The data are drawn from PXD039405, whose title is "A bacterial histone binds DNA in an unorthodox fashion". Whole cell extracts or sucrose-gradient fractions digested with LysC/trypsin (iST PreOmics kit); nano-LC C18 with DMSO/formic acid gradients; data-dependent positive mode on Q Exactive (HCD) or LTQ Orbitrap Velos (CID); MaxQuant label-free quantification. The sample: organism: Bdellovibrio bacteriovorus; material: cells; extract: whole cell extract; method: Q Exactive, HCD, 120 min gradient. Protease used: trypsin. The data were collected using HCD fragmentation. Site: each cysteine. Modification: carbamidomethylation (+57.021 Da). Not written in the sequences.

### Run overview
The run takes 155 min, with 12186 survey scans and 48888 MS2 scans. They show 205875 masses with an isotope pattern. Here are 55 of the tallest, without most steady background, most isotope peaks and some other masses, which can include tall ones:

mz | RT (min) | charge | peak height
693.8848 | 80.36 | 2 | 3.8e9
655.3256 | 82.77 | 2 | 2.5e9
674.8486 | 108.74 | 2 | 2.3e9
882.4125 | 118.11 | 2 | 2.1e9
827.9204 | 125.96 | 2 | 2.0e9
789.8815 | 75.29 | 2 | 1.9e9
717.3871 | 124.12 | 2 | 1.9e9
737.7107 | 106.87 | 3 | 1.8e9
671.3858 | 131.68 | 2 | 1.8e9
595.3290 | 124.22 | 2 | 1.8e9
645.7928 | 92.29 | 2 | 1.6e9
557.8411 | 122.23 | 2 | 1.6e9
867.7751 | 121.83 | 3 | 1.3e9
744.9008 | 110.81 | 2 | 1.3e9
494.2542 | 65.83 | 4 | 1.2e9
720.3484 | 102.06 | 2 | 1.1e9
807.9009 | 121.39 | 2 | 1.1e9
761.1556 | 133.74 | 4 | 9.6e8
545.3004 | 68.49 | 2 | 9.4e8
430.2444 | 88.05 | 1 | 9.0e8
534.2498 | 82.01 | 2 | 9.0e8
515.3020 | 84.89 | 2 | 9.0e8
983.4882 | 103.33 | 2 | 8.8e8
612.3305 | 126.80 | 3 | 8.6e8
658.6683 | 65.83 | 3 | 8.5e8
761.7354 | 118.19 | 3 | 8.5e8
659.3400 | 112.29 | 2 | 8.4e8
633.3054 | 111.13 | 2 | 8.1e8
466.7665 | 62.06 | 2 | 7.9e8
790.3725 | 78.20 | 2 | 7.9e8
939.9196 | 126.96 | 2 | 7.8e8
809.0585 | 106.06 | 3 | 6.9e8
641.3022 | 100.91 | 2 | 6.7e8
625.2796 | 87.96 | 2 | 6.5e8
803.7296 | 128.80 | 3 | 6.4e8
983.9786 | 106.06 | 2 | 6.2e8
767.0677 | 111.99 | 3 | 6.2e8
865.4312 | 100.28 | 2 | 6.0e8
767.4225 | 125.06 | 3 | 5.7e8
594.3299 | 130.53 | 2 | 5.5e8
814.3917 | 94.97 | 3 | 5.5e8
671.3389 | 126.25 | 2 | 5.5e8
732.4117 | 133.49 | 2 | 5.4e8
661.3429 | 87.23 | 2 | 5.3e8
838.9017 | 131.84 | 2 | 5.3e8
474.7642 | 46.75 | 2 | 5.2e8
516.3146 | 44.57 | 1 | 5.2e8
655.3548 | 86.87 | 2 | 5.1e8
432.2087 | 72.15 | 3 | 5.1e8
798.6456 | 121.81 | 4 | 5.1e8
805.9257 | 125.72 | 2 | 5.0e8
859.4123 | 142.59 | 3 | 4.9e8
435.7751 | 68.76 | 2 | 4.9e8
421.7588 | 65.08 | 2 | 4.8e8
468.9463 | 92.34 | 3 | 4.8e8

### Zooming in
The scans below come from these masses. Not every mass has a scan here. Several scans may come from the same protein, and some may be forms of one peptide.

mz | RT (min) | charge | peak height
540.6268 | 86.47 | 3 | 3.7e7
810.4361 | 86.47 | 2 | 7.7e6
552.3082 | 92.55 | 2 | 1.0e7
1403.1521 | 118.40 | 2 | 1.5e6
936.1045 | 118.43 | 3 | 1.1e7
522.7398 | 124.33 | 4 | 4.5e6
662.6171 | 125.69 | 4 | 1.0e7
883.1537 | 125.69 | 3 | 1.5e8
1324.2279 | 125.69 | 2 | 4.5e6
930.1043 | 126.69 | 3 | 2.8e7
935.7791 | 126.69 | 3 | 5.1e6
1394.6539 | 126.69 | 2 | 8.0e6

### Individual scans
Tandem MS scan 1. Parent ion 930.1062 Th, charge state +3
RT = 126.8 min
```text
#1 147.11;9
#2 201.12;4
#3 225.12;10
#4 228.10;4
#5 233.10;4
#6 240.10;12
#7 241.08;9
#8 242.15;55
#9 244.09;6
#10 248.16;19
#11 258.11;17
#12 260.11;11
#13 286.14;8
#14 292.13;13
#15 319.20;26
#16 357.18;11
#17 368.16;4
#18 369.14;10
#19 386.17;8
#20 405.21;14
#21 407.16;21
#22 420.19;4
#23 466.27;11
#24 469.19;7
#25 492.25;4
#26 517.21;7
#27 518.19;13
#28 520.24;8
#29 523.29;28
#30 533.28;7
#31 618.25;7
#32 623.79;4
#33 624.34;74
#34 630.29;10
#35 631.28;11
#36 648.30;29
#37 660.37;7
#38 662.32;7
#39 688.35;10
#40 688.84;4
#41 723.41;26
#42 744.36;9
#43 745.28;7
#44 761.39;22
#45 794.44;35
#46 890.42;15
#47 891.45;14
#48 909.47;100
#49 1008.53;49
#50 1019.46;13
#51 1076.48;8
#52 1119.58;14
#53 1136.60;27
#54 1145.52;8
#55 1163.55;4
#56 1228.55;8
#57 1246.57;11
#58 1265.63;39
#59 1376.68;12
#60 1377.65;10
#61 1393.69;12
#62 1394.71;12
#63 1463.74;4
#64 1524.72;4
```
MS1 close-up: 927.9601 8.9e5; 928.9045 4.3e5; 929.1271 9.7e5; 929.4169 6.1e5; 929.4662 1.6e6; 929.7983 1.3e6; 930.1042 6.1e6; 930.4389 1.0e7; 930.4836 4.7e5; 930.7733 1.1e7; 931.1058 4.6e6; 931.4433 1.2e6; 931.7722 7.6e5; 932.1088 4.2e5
Call: IQYQDIEEGSTMQEQVDAVTGFATK
Estimated confidence: confident, 99%
Fragment annotation:
m/z 147.11: y1
m/z 248.16: y2
m/z 319.20: y3
m/z 466.27: y4
m/z 523.29: y5
m/z 624.34: y6
m/z 723.41: y7
m/z 794.44: y8
m/z 909.47: y9
m/z 1008.53: y10
m/z 1136.60: y11
m/z 1265.63: y12
m/z 1393.69: y13
m/z 1524.72: y14
m/z 242.15: b2
m/z 405.21: b3
m/z 533.28: b4
m/z 648.30: b5
m/z 761.39: b6
m/z 890.42: b7
m/z 1019.46: b8
m/z 1076.48: b9
m/z 891.45: y9-H2O
m/z 1119.58: y11-NH3
m/z 1376.68: y13-NH3
m/z 688.35: y13-H2O++
m/z 688.84: y13-NH3++
m/z 225.12: b2-NH3
m/z 630.29: b5-H2O
m/z 631.28: b5-NH3
m/z 744.36: b6-NH3
m/z 1145.52: b10-H2O
m/z 1246.57: b11-H2O
m/z 201.12: int(VT)
m/z 233.10: int(TM)
m/z 240.10: int(QE-H2O)
m/z 244.09: int(QD)
m/z 258.11: int(QE)
m/z 260.11: int(MQ)
m/z 286.14: int(VDA)
m/z 292.13: int(QY)
m/z 357.18: int(QDI)
m/z 368.16: int(QEQ-H2O)
m/z 386.17: int(QEQ)
m/z 407.16: int(YQD)
m/z 420.19: int(QYQ)
m/z 517.21: int(MQEQ)
m/z 1394.71: y13 M+1

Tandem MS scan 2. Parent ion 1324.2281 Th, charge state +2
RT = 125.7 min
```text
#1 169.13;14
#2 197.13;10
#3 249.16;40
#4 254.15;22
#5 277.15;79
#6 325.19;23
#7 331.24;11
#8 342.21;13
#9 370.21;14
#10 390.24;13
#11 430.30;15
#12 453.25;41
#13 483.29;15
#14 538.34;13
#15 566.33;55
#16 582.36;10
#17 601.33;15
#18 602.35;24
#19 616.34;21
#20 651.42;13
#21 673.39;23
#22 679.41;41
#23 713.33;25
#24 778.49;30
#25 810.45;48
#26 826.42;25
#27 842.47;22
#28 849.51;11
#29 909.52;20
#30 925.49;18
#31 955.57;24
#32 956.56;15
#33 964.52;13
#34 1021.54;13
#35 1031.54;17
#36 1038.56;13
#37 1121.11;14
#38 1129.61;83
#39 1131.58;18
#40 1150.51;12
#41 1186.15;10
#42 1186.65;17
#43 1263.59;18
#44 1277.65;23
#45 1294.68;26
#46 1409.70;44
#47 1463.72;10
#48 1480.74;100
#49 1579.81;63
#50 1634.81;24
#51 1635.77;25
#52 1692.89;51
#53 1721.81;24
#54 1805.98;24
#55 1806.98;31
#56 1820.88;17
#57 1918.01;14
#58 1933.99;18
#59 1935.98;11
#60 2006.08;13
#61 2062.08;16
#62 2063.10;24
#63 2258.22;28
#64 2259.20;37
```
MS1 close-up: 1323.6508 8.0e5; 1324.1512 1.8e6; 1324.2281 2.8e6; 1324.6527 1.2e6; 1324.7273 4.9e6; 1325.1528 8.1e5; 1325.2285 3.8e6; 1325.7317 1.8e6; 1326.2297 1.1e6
Call: YLIPVGAQLLVADQQEVHAGDVIAK
Estimated confidence: confident, 99%
Fragment annotation:
m/z 331.24: y3
m/z 430.30: y4
m/z 602.35: y6
m/z 673.39: y7
m/z 810.45: y8
m/z 909.52: y9
m/z 1038.56: y10
m/z 1294.68: y12
m/z 1409.70: y13
m/z 1480.74: y14
m/z 1579.81: y15
m/z 1692.89: y16
m/z 1805.98: y17
m/z 2062.08: y20
m/z 1031.54: y20++
m/z 2258.22: y22
m/z 1129.61: y22++
m/z 1186.15: y23++
m/z 277.15: b2
m/z 390.24: b3
m/z 842.47: b8
m/z 955.57: b9
m/z 1021.54: y10-NH3
m/z 1277.65: y12-NH3
m/z 1463.72: y14-NH3
m/z 1121.11: y22-NH3++
m/z 249.16: a2
m/z 169.13: int(PV-CO)
m/z 197.13: int(PV)
m/z 254.15: int(PVG)
m/z 325.19: int(PVGA)
m/z 370.21: int(GAQL)
m/z 453.25: int(PVGAQ)
m/z 566.33: int(PVGAQL)
m/z 1186.65: y23++ M+1
m/z 1806.98: y17 M+1
m/z 2063.10: y20 M+1

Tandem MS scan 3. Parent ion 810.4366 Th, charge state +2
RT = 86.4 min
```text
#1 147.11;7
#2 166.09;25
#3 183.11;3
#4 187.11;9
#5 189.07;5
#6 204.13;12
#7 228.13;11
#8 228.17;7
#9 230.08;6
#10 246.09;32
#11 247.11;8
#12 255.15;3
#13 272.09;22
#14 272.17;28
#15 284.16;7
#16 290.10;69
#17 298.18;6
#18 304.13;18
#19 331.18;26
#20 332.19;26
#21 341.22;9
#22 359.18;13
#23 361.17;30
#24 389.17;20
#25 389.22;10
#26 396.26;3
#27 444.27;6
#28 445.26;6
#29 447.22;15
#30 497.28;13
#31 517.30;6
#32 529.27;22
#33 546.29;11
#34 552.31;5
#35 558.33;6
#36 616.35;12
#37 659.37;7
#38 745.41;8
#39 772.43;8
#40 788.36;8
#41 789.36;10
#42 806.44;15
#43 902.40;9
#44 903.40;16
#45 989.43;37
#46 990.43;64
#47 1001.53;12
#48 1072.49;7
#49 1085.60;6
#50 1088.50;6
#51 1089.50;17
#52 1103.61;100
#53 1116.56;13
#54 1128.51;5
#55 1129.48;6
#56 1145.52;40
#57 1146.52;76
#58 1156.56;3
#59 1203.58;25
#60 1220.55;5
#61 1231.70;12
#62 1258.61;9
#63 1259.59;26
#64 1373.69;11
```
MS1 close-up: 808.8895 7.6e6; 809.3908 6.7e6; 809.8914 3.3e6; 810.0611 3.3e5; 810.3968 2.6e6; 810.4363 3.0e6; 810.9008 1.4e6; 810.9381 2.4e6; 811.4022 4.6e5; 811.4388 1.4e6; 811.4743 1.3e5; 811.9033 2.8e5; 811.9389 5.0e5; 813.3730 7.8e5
Call: SSDVKPTVFLVDGAGK
Estimated confidence: confident, 99%
Fragment annotation:
m/z 147.11: y1
m/z 204.13: y2
m/z 332.19: y4
m/z 447.22: y5
m/z 546.29: y6
m/z 659.37: y7
m/z 806.44: y8
m/z 1103.61: y11
m/z 552.31: y11++
m/z 1231.70: y12
m/z 616.35: y12++
m/z 290.10: b3
m/z 389.17: b4
m/z 187.11: y2-NH3
m/z 1085.60: y11-H2O
m/z 272.09: b3-H2O
m/z 361.17: a4
m/z 298.18: int(PTV)
m/z 558.33: int(PTVFL)
Likely co-fragmented peptide: MGGLLGVSNGSDQEPR, charge 2, m/z 808.89; its peaks: b2 189.07, b3 246.09, y2 272.17, b4 359.18, y4 529.27, y7 788.36, y8 902.40, y9 989.43, b12 1088.50, y11 1145.52, y12 1258.61

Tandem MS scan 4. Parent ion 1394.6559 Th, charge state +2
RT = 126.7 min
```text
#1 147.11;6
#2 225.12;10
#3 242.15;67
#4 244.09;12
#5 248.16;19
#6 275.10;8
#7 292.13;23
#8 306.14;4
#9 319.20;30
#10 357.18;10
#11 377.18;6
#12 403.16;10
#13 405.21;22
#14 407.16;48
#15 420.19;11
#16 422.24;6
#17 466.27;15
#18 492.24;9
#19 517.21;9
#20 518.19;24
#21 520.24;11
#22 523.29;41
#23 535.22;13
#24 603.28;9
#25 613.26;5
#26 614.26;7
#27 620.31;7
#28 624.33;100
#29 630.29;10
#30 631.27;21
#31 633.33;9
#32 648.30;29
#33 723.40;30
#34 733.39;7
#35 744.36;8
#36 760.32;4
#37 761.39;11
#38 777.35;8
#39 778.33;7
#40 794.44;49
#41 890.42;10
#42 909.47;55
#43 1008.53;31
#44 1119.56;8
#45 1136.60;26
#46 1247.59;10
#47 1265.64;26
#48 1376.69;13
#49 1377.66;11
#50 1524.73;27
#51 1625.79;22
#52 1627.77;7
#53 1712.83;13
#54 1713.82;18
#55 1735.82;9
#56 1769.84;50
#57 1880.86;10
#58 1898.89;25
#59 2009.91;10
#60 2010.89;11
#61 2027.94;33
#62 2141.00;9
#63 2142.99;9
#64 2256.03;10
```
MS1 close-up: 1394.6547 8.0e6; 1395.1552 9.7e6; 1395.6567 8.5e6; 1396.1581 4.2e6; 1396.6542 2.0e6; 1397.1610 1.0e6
Same neutral mass as scan 1, in a different charge state and at about the same time. The peaks in common include scan 1's y6, y7, y8, y9, y10, y11, y12 and y14.
Call: IQYQDIEEGSTMQEQVDAVTGFATK
Estimated confidence: confident, 99%
Fragment annotation:
m/z 147.11: y1
m/z 248.16: y2
m/z 319.20: y3
m/z 466.27: y4
m/z 523.29: y5
m/z 624.33: y6
m/z 723.40: y7
m/z 794.44: y8
m/z 909.47: y9
m/z 1008.53: y10
m/z 1136.60: y11
m/z 1265.64: y12
m/z 633.33: y12++
m/z 1524.73: y14
m/z 1625.79: y15
m/z 1712.83: y16
m/z 1769.84: y17
m/z 1898.89: y18
m/z 2027.94: y19
m/z 2141.00: y20
m/z 2256.03: y21
m/z 242.15: b2
m/z 405.21: b3
m/z 648.30: b5
m/z 890.42: b7
m/z 1119.56: y11-NH3
m/z 1880.86: y18-H2O
m/z 2009.91: y19-H2O
m/z 2010.89: y19-NH3
m/z 225.12: b2-NH3
m/z 630.29: b5-H2O
m/z 631.27: b5-NH3
m/z 744.36: b6-NH3
m/z 620.31: a5
m/z 244.09: int(QD)
m/z 292.13: int(QY)
m/z 306.14: int(TGF)
m/z 357.18: int(QDI)
m/z 377.18: int(TGFA)
m/z 407.16: int(YQD)
m/z 420.19: int(QYQ)
m/z 517.21: int(MQEQ)
m/z 520.24: int(YQDI)
m/z 535.22: int(QYQD)
m/z 1713.82: y16 M+1

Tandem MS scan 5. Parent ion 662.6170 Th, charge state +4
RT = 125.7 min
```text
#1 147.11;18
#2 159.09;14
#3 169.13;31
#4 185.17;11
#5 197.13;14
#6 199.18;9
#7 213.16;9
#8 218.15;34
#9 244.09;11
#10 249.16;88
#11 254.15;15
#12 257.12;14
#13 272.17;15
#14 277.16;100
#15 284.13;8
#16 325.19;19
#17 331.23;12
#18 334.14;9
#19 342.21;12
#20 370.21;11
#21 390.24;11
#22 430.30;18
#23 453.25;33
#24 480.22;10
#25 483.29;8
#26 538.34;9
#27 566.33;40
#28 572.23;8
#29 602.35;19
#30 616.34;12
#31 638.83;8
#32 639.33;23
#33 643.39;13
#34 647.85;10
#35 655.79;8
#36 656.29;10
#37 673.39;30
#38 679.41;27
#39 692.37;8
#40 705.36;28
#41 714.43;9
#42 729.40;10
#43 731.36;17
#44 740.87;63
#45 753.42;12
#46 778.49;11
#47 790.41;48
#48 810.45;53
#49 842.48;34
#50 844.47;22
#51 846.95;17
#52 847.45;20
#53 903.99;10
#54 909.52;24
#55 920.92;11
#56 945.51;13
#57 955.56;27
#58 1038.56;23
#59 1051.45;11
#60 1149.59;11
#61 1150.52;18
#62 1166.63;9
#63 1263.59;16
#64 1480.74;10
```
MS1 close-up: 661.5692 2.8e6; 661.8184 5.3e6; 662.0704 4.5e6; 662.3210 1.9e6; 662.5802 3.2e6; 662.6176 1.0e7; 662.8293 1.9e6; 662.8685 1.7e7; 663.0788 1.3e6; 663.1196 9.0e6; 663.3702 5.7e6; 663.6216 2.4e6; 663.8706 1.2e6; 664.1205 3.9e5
The same neutral mass as scan 2, in a different charge state and at about the same time. Recurring here: scan 2's y3, y4, y6, y7, y8, y9, y10 and y14.
Call: YLIPVGAQLLVADQQEVHAGDVIAK
Estimated confidence: confident, 99%
Fragment annotation:
m/z 147.11: y1
m/z 218.15: y2
m/z 331.23: y3
m/z 430.30: y4
m/z 602.35: y6
m/z 673.39: y7
m/z 810.45: y8
m/z 909.52: y9
m/z 1038.56: y10
m/z 1166.63: y11
m/z 705.36: y13++
m/z 1480.74: y14
m/z 740.87: y14++
m/z 790.41: y15++
m/z 846.95: y16++
m/z 753.42: y22+++
m/z 277.16: b2
m/z 390.24: b3
m/z 643.39: b6
m/z 842.48: b8
m/z 955.56: b9
m/z 1149.59: y11-NH3
m/z 638.83: y12-H2O++
m/z 639.33: y12-NH3++
m/z 249.16: a2
m/z 169.13: int(PV-CO)
m/z 185.17: int(LV-CO)
m/z 197.13: int(PV)
m/z 213.16: int(LV)
m/z 244.09: int(DQ)
m/z 254.15: int(PVG)
m/z 257.12: int(QQ)
m/z 325.19: int(PVGA)
m/z 370.21: int(GAQL)
m/z 453.25: int(PVGAQ)
m/z 566.33: int(PVGAQL)
m/z 847.45: y16++ M+1

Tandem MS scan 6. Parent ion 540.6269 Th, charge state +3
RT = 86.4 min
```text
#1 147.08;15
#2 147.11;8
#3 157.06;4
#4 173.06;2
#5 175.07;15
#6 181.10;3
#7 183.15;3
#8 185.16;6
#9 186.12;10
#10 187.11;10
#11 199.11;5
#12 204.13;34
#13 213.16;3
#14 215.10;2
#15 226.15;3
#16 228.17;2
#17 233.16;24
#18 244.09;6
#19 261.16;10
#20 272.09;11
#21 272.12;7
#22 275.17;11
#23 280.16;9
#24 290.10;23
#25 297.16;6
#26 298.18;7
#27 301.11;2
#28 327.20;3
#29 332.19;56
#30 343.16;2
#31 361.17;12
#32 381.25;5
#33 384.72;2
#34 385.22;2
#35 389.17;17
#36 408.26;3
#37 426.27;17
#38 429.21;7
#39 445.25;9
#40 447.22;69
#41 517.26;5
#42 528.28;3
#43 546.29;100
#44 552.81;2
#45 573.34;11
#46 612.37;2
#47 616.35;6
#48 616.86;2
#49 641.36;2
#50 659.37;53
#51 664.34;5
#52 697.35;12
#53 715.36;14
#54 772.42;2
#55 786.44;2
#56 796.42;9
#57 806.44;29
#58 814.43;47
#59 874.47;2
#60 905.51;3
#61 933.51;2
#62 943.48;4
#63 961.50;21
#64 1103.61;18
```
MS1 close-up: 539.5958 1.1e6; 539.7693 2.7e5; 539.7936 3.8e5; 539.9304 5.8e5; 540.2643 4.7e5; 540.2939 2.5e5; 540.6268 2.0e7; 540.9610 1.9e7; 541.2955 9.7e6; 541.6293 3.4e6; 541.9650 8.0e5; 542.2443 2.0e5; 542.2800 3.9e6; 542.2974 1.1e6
The same neutral mass as scan 3, at another charge and at about the same time. Recurring here: scan 3's y2, y4, y5, y6, y7, y8, y11 and y12++.
Call: SSDVKPTVFLVDGAGK
Estimated confidence: confident, 99%
Fragment annotation:
m/z 147.11: y1
m/z 204.13: y2
m/z 275.17: y3
m/z 332.19: y4
m/z 447.22: y5
m/z 546.29: y6
m/z 659.37: y7
m/z 806.44: y8
m/z 905.51: y9
m/z 1103.61: y11
m/z 616.35: y12++
m/z 175.07: b2
m/z 290.10: b3
m/z 389.17: b4
m/z 517.26: b5
m/z 715.36: b7
m/z 814.43: b8
m/z 961.50: b9
m/z 186.12: y2-H2O
m/z 187.11: y2-NH3
m/z 429.21: y5-H2O
m/z 528.28: y6-H2O
m/z 641.36: y7-H2O
m/z 157.06: b2-H2O
m/z 272.09: b3-H2O
m/z 697.35: b7-H2O
m/z 796.42: b8-H2O
m/z 943.48: b9-H2O
m/z 147.08: a2
m/z 361.17: a4
m/z 786.44: a8
m/z 933.51: a9
m/z 173.06: int(DG)
m/z 181.10: int(PT-H2O)
m/z 185.16: int(LV-CO)
m/z 199.11: int(PT)
m/z 213.16: int(LV)
m/z 215.10: int(DV)
m/z 226.15: int(KP)
m/z 228.17: int(VK)
m/z 233.16: int(FL-CO)
m/z 244.09: int(DGA)
m/z 261.16: int(FL)
m/z 272.12: int(VDG)
m/z 280.16: int(PTV-H2O)
m/z 298.18: int(PTV)
m/z 301.11: int(DGAG)
m/z 327.20: int(KPT)
m/z 343.16: int(VDGA)
m/z 426.27: int(VKPT)
m/z 445.25: int(PTVF)

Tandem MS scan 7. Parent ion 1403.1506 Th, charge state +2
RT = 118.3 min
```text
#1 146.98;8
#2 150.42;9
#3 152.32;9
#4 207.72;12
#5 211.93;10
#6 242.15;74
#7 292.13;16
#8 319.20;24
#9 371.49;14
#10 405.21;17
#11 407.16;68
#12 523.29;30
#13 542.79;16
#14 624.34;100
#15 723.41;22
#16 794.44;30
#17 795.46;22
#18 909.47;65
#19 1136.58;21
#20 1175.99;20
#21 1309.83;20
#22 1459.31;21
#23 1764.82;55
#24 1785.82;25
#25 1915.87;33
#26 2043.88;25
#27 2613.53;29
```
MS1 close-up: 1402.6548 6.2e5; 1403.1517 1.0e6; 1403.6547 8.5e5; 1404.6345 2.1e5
Call: IQYQDIEEGSTM[+15.9949]QEQVDAVTGFATK isolated at M+1
Estimated confidence: probable, 90%
Fragment annotation:
m/z 319.20: y3
m/z 523.29: y5
m/z 624.34: y6
m/z 723.41: y7
m/z 794.44: y8
m/z 909.47: y9
m/z 1136.58: y11
m/z 1785.82: y17
m/z 2043.88: y19
m/z 242.15: b2
m/z 405.21: b3
m/z 292.13: int(QY)
m/z 407.16: int(YQD)

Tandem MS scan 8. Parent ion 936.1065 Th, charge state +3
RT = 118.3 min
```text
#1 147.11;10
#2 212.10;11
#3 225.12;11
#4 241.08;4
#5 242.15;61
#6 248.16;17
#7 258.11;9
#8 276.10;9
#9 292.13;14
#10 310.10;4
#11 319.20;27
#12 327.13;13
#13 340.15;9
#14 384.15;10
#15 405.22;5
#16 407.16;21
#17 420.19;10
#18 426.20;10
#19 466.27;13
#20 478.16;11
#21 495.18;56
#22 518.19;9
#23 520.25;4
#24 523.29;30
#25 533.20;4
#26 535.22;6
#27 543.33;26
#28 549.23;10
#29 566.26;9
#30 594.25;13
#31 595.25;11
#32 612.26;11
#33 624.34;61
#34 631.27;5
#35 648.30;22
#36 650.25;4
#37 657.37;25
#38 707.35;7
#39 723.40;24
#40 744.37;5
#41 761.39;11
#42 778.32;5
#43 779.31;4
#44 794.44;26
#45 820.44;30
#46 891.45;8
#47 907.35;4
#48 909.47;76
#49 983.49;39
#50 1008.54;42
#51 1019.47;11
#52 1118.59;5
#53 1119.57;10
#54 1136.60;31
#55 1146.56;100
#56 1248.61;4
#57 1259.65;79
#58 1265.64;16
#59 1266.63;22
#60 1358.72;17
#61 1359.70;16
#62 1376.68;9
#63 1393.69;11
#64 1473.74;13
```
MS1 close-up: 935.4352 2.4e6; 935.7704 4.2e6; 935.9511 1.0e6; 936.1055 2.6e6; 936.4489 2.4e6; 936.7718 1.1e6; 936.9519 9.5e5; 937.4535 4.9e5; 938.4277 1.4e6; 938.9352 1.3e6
Call: IQYQDIEEGSTM[+15.9949]QEQVDAVTGFATK isolated at M+2
Estimated confidence: confident, 99%
Fragment annotation:
m/z 147.11: y1
m/z 248.16: y2
m/z 319.20: y3
m/z 466.27: y4
m/z 523.29: y5
m/z 624.34: y6
m/z 723.40: y7
m/z 794.44: y8
m/z 909.47: y9
m/z 1008.54: y10
m/z 1136.60: y11
m/z 1265.64: y12
m/z 1393.69: y13
m/z 242.15: b2
m/z 405.22: b3
m/z 648.30: b5
m/z 761.39: b6
m/z 1019.47: b8
m/z 891.45: y9-H2O
m/z 1118.59: y11-H2O
m/z 1119.57: y11-NH3
m/z 1248.61: y12-NH3
m/z 1376.68: y13-NH3
m/z 225.12: b2-NH3
m/z 631.27: b5-NH3
m/z 744.37: b6-NH3
m/z 258.11: int(QE)
m/z 276.10: int(M[+15.9949]Q)
m/z 292.13: int(QY)
m/z 407.16: int(YQD)
m/z 420.19: int(QYQ)
m/z 533.20: int(M[+15.9949]QEQ)
m/z 535.22: int(QYQD)

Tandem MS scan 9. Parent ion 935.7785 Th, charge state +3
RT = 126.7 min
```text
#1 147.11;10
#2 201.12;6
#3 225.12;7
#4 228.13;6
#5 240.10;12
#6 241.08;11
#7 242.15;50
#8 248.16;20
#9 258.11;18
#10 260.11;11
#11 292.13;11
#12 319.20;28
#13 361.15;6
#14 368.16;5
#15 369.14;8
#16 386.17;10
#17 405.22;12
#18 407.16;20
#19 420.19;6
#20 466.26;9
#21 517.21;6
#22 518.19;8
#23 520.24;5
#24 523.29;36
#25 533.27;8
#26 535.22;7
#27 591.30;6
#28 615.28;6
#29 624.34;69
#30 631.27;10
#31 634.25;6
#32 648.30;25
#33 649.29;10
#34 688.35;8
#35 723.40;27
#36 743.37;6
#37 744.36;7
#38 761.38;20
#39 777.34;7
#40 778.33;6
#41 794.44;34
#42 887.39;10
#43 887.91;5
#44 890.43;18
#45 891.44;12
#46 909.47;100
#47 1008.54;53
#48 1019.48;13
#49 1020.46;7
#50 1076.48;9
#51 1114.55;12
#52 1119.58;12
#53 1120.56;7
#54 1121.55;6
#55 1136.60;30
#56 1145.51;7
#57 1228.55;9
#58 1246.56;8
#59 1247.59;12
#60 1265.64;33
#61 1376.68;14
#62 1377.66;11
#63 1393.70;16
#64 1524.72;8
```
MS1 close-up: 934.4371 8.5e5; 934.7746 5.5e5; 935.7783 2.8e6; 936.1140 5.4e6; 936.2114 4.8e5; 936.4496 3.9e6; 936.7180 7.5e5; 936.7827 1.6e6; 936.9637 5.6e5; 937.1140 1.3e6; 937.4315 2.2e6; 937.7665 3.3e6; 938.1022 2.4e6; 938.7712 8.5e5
Call: IQYQDIEEGSTM[+15.9949]QEQVDAVTGFATK isolated at M+1
Estimated confidence: probable, 90%
Fragment annotation:
m/z 147.11: y1
m/z 248.16: y2
m/z 319.20: y3
m/z 466.26: y4
m/z 523.29: y5
m/z 624.34: y6
m/z 723.40: y7
m/z 794.44: y8
m/z 909.47: y9
m/z 1008.54: y10
m/z 1136.60: y11
m/z 1265.64: y12
m/z 1393.70: y13
m/z 242.15: b2
m/z 405.22: b3
m/z 533.27: b4
m/z 648.30: b5
m/z 761.38: b6
m/z 890.43: b7
m/z 1019.48: b8
m/z 1076.48: b9
m/z 1119.58: y11-NH3
m/z 1376.68: y13-NH3
m/z 688.35: y13-H2O++
m/z 225.12: b2-NH3
m/z 631.27: b5-NH3
m/z 743.37: b6-H2O
m/z 744.36: b6-NH3
m/z 1145.51: b10-H2O
m/z 1246.56: b11-H2O
m/z 201.12: int(VT)
m/z 228.13: int(QV)
m/z 240.10: int(QE-H2O)
m/z 258.11: int(QE)
m/z 292.13: int(QY)
m/z 368.16: int(QEQ-H2O)
m/z 386.17: int(QEQ)
m/z 407.16: int(YQD)
m/z 420.19: int(QYQ)
m/z 520.24: int(YQDI)
m/z 535.22: int(QYQD)

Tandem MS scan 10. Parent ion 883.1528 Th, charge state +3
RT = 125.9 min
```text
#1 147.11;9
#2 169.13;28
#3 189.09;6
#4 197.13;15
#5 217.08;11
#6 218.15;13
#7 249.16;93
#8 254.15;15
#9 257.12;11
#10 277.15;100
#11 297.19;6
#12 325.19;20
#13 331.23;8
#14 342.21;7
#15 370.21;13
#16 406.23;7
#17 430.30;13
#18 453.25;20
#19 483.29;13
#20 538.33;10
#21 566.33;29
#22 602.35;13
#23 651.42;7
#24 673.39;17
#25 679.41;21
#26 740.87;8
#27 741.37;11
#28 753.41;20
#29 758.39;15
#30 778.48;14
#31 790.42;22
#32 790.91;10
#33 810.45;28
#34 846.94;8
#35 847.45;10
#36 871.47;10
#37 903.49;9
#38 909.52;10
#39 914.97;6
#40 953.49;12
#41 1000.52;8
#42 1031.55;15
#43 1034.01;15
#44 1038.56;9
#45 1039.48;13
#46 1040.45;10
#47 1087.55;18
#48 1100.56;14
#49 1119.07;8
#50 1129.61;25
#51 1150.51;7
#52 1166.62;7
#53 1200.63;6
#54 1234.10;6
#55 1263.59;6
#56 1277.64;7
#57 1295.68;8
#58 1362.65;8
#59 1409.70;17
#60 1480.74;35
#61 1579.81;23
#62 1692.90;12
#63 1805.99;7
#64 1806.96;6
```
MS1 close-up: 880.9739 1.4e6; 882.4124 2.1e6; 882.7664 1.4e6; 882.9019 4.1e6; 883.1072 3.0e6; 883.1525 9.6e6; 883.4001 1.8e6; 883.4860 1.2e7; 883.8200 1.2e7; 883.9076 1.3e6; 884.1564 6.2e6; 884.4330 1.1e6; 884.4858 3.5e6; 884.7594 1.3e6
The same neutral mass as scan 5, in a different charge state and at about the same time. Shared peaks include scan 5's y8, y9, y10, y11, y14, y14++, y16++ and y22+++.
Call: YLIPVGAQLLVADQQEVHAGDVIAK
Estimated confidence: confident, 99%
Fragment annotation:
m/z 147.11: y1
m/z 218.15: y2
m/z 331.23: y3
m/z 430.30: y4
m/z 602.35: y6
m/z 673.39: y7
m/z 810.45: y8
m/z 909.52: y9
m/z 1038.56: y10
m/z 1166.62: y11
m/z 1409.70: y13
m/z 1480.74: y14
m/z 740.87: y14++
m/z 1579.81: y15
m/z 1692.90: y16
m/z 846.94: y16++
m/z 1805.99: y17
m/z 903.49: y17++
m/z 1031.55: y20++
m/z 1129.61: y22++
m/z 753.41: y22+++
m/z 277.15: b2
m/z 1277.64: y12-NH3
m/z 1100.56: b21-H2O++
m/z 249.16: a2
m/z 169.13: int(PV-CO)
m/z 197.13: int(PV)
m/z 254.15: int(PVG)
m/z 257.12: int(QQ)
m/z 325.19: int(PVGA)
m/z 370.21: int(GAQL)
m/z 453.25: int(PVGAQ)
m/z 566.33: int(PVGAQL)
m/z 741.37: y14++ M+1

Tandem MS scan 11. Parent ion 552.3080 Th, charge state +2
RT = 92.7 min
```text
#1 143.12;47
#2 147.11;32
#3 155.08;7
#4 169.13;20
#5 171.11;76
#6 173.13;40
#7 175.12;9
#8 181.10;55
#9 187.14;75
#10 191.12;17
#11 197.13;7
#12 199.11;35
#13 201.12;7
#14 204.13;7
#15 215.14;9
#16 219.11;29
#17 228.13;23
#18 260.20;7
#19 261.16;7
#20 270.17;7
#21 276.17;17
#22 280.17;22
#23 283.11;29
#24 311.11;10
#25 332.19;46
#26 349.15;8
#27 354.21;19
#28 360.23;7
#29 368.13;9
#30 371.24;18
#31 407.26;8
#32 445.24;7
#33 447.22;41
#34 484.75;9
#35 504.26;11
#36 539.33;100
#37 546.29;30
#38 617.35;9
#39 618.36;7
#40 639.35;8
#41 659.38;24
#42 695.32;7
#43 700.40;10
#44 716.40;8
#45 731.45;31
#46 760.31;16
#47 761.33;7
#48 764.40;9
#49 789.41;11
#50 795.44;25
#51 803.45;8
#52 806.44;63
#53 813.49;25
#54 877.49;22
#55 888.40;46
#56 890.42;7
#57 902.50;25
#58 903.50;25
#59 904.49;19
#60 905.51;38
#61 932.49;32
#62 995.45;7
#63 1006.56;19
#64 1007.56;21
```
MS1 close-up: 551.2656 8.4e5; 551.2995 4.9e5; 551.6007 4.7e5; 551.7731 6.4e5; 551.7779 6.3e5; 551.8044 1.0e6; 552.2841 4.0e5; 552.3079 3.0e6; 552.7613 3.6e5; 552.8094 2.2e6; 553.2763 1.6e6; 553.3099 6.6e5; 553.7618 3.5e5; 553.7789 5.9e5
Compared with scan 3, this peptide measures about 516.26 Da lighter. Shared peaks include that scan's y1, y2, y4, y5, y6, y7 and y8.
Call: PTVFLVDGAGK
Estimated confidence: confident, 99%
Fragment annotation:
m/z 147.11: y1
m/z 204.13: y2
m/z 332.19: y4
m/z 447.22: y5
m/z 546.29: y6
m/z 659.38: y7
m/z 806.44: y8
m/z 905.51: y9
m/z 1006.56: y10
m/z 199.11: b2
m/z 445.24: b4
m/z 789.41: y8-NH3
m/z 181.10: b2-H2O
m/z 280.17: b3-H2O
m/z 171.11: a2
m/z 360.23: int(VFL)
m/z 1007.56: y10 M+1

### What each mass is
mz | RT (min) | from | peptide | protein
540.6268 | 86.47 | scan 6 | SSDVKPTVFLVDGAGK | rpoC
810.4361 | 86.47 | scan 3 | SSDVKPTVFLVDGAGK | rpoC
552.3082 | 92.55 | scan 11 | PTVFLVDGAGK | rpoC
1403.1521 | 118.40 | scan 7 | IQYQDIEEGSTM[+15.9949]QEQVDAVTGFATK isolated at M+1 | rpoC
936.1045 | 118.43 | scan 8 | IQYQDIEEGSTM[+15.9949]QEQVDAVTGFATK isolated at M+2 | rpoC
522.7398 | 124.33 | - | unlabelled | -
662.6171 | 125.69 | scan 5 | YLIPVGAQLLVADQQEVHAGDVIAK | rpoC
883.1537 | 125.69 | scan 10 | YLIPVGAQLLVADQQEVHAGDVIAK | rpoC
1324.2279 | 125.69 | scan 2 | YLIPVGAQLLVADQQEVHAGDVIAK | rpoC
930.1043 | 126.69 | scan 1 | IQYQDIEEGSTMQEQVDAVTGFATK | rpoC
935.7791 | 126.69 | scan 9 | IQYQDIEEGSTM[+15.9949]QEQVDAVTGFATK isolated at M+1 | rpoC
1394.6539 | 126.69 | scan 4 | IQYQDIEEGSTMQEQVDAVTGFATK | rpoC

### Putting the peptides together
- Scans 1, 2, 3, 4, 5, 6, 7, 8, 9, 10 and 11: 4 peptides of DNA-directed RNA polymerase subunit beta' (rpoC, Q6MJ10). These scans cover residues 1021-1045, 1052-1067 and 1080-1104 of its 1375 residues.